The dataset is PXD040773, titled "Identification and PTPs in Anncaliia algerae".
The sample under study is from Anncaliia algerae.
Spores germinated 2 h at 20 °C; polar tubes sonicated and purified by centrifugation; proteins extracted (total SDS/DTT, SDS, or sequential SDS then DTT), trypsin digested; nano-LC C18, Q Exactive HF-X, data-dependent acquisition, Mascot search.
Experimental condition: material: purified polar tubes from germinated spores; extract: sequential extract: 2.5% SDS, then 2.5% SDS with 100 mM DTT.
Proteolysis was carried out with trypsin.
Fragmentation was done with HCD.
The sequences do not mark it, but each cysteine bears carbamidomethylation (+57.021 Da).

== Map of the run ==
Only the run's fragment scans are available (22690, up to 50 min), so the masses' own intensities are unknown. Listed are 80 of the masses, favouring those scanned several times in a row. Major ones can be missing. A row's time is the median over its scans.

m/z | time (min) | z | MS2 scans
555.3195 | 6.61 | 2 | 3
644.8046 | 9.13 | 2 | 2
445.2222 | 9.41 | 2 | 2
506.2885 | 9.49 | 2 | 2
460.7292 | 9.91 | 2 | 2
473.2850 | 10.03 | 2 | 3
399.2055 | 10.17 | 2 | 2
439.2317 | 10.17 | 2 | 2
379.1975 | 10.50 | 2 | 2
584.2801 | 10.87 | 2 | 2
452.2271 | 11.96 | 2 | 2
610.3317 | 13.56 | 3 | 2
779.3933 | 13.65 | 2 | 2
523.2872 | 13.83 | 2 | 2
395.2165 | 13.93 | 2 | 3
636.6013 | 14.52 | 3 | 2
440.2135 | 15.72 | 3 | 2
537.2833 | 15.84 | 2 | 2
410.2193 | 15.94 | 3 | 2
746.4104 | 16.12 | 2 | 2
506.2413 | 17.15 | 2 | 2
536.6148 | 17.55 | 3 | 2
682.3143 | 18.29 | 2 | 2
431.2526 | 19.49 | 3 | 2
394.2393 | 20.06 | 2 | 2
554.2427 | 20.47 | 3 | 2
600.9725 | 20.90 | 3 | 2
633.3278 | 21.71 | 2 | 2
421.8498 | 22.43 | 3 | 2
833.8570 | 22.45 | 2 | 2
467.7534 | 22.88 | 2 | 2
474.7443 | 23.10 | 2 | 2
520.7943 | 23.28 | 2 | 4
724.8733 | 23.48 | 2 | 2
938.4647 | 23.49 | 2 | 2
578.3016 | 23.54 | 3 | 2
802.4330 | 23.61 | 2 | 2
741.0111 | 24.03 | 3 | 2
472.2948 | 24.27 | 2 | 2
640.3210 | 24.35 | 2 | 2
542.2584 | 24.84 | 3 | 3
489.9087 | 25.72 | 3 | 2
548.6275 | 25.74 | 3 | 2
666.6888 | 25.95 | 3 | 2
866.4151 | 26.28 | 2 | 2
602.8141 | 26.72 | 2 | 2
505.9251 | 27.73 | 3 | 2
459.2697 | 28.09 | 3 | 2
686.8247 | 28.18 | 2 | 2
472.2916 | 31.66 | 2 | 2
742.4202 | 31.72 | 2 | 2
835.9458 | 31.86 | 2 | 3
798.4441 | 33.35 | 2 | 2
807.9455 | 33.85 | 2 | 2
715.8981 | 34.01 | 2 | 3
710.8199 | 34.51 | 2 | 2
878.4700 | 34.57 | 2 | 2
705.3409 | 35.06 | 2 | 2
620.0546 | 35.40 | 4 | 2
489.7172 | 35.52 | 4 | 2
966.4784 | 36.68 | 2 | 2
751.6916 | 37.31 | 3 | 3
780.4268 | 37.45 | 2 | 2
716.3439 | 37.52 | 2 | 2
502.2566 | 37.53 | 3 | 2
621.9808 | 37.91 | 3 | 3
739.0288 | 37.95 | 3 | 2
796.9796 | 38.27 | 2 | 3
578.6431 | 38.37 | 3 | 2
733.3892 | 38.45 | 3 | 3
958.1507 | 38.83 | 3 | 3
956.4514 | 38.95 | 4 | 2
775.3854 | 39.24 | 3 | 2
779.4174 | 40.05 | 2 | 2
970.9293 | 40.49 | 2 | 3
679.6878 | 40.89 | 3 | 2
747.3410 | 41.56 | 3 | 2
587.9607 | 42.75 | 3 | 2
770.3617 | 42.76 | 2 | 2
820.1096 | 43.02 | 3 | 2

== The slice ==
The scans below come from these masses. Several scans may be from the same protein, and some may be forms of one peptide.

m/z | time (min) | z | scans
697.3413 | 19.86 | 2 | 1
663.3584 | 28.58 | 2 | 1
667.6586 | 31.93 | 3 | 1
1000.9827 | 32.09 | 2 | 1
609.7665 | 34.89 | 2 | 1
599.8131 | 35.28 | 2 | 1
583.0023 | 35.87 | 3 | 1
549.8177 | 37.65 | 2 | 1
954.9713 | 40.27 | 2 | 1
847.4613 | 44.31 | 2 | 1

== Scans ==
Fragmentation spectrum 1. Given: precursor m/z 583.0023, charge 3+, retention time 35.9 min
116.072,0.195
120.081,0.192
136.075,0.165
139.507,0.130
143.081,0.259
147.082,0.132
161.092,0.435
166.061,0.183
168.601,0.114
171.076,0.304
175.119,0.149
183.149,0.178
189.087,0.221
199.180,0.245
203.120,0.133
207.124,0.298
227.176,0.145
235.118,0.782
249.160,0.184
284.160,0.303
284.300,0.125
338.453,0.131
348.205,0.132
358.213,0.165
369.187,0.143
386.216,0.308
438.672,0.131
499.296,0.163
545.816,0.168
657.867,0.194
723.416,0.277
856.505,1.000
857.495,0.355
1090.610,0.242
Call: STLLELPHPFIIPGGR (0.90)
Protein: Trehalase (H312_00761, A0A059F430)
Fragment matches:
175.119,y1 +R
386.216,y4 +PGG
499.296,y5 +I
856.505,y8 +PFI
1090.610,y10 +PH
545.816,y10(2+)
723.416,y13(2+) +LEL
189.087,b2 +ST
369.187,y4-17
657.867,y12-18(2+)
171.076,b2-18
284.160,b3-18
161.092,a2
199.180,internal-LL-28
207.124,internal-PH-28
227.176,internal-LL
235.118,internal-PH
348.205,internal-LPH
358.213,internal-PFI
120.081,immonium F

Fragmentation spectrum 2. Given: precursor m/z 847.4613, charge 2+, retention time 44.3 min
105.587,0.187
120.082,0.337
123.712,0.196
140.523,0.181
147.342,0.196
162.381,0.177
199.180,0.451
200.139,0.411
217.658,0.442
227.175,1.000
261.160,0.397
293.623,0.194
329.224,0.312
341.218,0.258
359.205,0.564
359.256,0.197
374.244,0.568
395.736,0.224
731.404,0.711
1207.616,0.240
Call: ILFLFDVDGTLTPSR (0.90)
Protein: Phosphomannomutase (H312_01333, A0A059F234)
Fragment matches:
359.205,y3 +PSR
731.404,y7
227.175,b2 +IL
374.244,b3 +F
199.180,a2
261.160,internal-LF
120.082,immonium F

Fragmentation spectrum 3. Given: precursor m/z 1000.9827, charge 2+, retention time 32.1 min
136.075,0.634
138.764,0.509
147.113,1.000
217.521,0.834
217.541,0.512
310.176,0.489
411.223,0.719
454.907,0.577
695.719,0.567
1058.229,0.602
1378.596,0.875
Call: TDFPRPESFGEDVLTYK (0.90)
Protein: Trehalase (H312_00761, A0A059F430)
Fragment matches:
147.113,y1 +K
310.176,y2 +Y
411.223,y3 +T
1378.596,b12
136.075,immonium Y

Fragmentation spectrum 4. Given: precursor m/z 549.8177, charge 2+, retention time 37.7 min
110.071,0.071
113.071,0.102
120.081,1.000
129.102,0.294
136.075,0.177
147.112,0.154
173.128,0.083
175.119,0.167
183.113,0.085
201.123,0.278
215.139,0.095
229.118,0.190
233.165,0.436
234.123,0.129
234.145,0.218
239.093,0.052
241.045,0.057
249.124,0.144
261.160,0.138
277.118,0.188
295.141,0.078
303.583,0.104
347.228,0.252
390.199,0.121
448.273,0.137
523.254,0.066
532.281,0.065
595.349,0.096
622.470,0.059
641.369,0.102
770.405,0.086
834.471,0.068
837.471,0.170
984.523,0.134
Call: IFEIFTLSK selected as M+1 (0.99)
Protein: Tetratricopeptide repeat protein (H312_02157, A0A059EZF8)
Fragment matches:
147.112,y1 +K
234.145,y2 +S
347.228,y3 +L
448.273,y4 +T
595.349,y5 +F
837.471,y7 +EI
984.523,y8 +F
261.160,b2 +IF
390.199,b3 +E
129.102,y1-18
233.165,a2
173.128,internal-LS-28
183.113,internal-LS-18
201.123,internal-LS
215.139,internal-TL
249.124,internal-FT
277.118,internal-FE
120.081,immonium F

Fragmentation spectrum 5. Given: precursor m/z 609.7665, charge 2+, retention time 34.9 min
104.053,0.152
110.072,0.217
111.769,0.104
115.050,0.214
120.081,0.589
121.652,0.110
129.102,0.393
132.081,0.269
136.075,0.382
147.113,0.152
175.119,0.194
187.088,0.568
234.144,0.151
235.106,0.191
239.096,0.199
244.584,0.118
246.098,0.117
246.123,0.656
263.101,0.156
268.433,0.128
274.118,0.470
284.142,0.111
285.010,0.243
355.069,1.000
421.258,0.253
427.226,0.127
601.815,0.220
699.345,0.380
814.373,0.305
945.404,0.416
Call: SWMDYDFVR (0.99)
Protein: Trehalase (H312_00761, A0A059F430)
Fragment matches:
175.119,y1 +R
421.258,y3 +FV
699.345,y5 +YD
814.373,y6 +D
945.404,y7 +M
274.118,b2 +SW
246.123,a2
235.106,internal-DF-28
263.101,internal-DF
104.053,immonium M
120.081,immonium F
136.075,immonium Y

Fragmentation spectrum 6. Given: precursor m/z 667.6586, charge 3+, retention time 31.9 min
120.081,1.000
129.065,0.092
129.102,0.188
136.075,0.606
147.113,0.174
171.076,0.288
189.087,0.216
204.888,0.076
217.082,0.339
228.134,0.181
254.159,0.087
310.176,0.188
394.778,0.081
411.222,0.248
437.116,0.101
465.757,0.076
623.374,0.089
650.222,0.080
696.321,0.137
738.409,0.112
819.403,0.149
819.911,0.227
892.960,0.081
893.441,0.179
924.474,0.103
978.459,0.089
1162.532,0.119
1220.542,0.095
The same neutral mass as scan 3, at another charge and at about the same time. Recurring here: that scan's y1, y2 and y3.
Call: TDFPRPESFGEDVLTYK (0.99)
Protein: Trehalase (H312_00761, A0A059F430)
Fragment matches:
147.113,y1 +K
310.176,y2 +Y
411.222,y3 +T
623.374,y5 +VL
738.409,y6 +D
924.474,y8 +GE
819.403,y14(2+)
892.960,y15(2+) +F
217.082,b2 +TD
129.102,y1-18
189.087,a2
254.159,internal-PR
120.081,immonium F
136.075,immonium Y
819.911,y14(2+) iso1

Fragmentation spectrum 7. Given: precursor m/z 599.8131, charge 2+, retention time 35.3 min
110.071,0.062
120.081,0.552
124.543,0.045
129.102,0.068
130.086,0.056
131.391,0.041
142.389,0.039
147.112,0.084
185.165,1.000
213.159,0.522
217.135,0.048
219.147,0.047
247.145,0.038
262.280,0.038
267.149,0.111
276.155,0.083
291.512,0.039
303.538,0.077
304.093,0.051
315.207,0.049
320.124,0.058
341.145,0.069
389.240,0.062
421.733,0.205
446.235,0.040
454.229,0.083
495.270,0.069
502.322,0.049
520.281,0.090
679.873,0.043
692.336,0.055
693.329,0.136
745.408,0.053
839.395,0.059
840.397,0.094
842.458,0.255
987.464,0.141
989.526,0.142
Call: IVFFGDMIEK (0.99)
Protein: Phosphomannomutase (H312_01333, A0A059F234)
Fragment matches:
147.112,y1 +K
276.155,y2 +E
389.240,y3 +I
520.281,y4 +M
839.395,y7 +FGD
213.159,b2 +IV
129.102,y1-18
130.086,y1-17
185.165,a2
219.147,internal-VF-28
247.145,internal-VF
320.124,internal-FGD
120.081,immonium F

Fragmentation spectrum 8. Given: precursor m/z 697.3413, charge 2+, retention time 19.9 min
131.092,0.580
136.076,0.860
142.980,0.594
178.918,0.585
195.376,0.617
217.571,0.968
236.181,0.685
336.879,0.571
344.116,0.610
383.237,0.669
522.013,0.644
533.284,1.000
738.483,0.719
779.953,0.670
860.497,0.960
Call: GGNDYEIYVHVK (0.60) / none of these (0.40)
Protein: Phosphomannomutase (H312_01333, A0A059F234), if the peptide is right
Fragment matches:
383.237,y3 +HVK
344.116,b4
136.076,immonium Y

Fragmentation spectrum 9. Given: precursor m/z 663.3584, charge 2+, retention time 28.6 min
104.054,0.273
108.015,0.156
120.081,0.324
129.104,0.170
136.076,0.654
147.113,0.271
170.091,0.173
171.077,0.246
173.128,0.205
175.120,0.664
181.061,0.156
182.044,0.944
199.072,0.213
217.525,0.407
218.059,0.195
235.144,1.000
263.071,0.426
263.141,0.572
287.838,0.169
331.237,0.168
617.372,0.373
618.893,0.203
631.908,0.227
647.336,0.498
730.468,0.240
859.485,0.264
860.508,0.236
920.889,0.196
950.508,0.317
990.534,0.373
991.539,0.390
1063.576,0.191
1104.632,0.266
Call: VYIGFVGGSDIAK (0.90)
Protein: Phosphomannomutase (H312_01333, A0A059F234)
Fragment matches:
147.113,y1 +K
331.237,y3 +IA
647.336,y7
950.508,y10 +GFV
1063.576,y11 +I
263.141,b2 +VY
129.104,y1-18
235.144,a2
120.081,immonium F
136.076,immonium Y

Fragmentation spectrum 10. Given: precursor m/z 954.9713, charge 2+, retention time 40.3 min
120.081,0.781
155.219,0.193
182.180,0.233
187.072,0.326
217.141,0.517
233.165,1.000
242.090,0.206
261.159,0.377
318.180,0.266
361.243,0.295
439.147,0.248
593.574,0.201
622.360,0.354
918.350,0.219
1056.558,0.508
Call: FLGEENYTSFVNFTLK (0.90)
Protein: Phosphomannomutase (H312_01333, A0A059F234)
Fragment matches:
361.243,y3 +TLK
622.360,y5 +NF
1056.558,y9
261.159,b2 +FL
318.180,b3 +G
233.165,a2
187.072,internal-GE
120.081,immonium F

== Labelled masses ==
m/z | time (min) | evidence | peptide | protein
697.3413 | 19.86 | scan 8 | GGNDYEIYVHVK (uncertain) | Phosphomannomutase (A0A059F234), if the peptide is right
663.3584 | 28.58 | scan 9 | VYIGFVGGSDIAK | Phosphomannomutase (A0A059F234)
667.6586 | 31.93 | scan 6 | TDFPRPESFGEDVLTYK | Trehalase (A0A059F430)
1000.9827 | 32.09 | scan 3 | TDFPRPESFGEDVLTYK | Trehalase (A0A059F430)
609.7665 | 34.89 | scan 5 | SWMDYDFVR | Trehalase (A0A059F430)
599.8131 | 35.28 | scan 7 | IVFFGDMIEK | Phosphomannomutase (A0A059F234)
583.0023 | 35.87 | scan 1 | STLLELPHPFIIPGGR | Trehalase (A0A059F430)
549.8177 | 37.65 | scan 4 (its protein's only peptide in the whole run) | IFEIFTLSK selected as M+1 | Tetratricopeptide repeat protein (A0A059EZF8) (rests on one peptide)
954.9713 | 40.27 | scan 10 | FLGEENYTSFVNFTLK | Phosphomannomutase (A0A059F234)
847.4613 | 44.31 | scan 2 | ILFLFDVDGTLTPSR | Phosphomannomutase (A0A059F234)

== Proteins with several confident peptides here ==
- Scans 1, 3, 5 and 6: 3 peptides of Trehalase (H312_00761, A0A059F430). These scans cover residues 191-206, 324-340 and 437-445 of its 645 residues.
- Scans 2, 7, 9 and 10: 4 peptides of Phosphomannomutase (H312_01333, A0A059F234). These scans cover residues 9-23, 41-53, 92-107 and 204-213 of its 249 residues. Scan 8 may belong here too.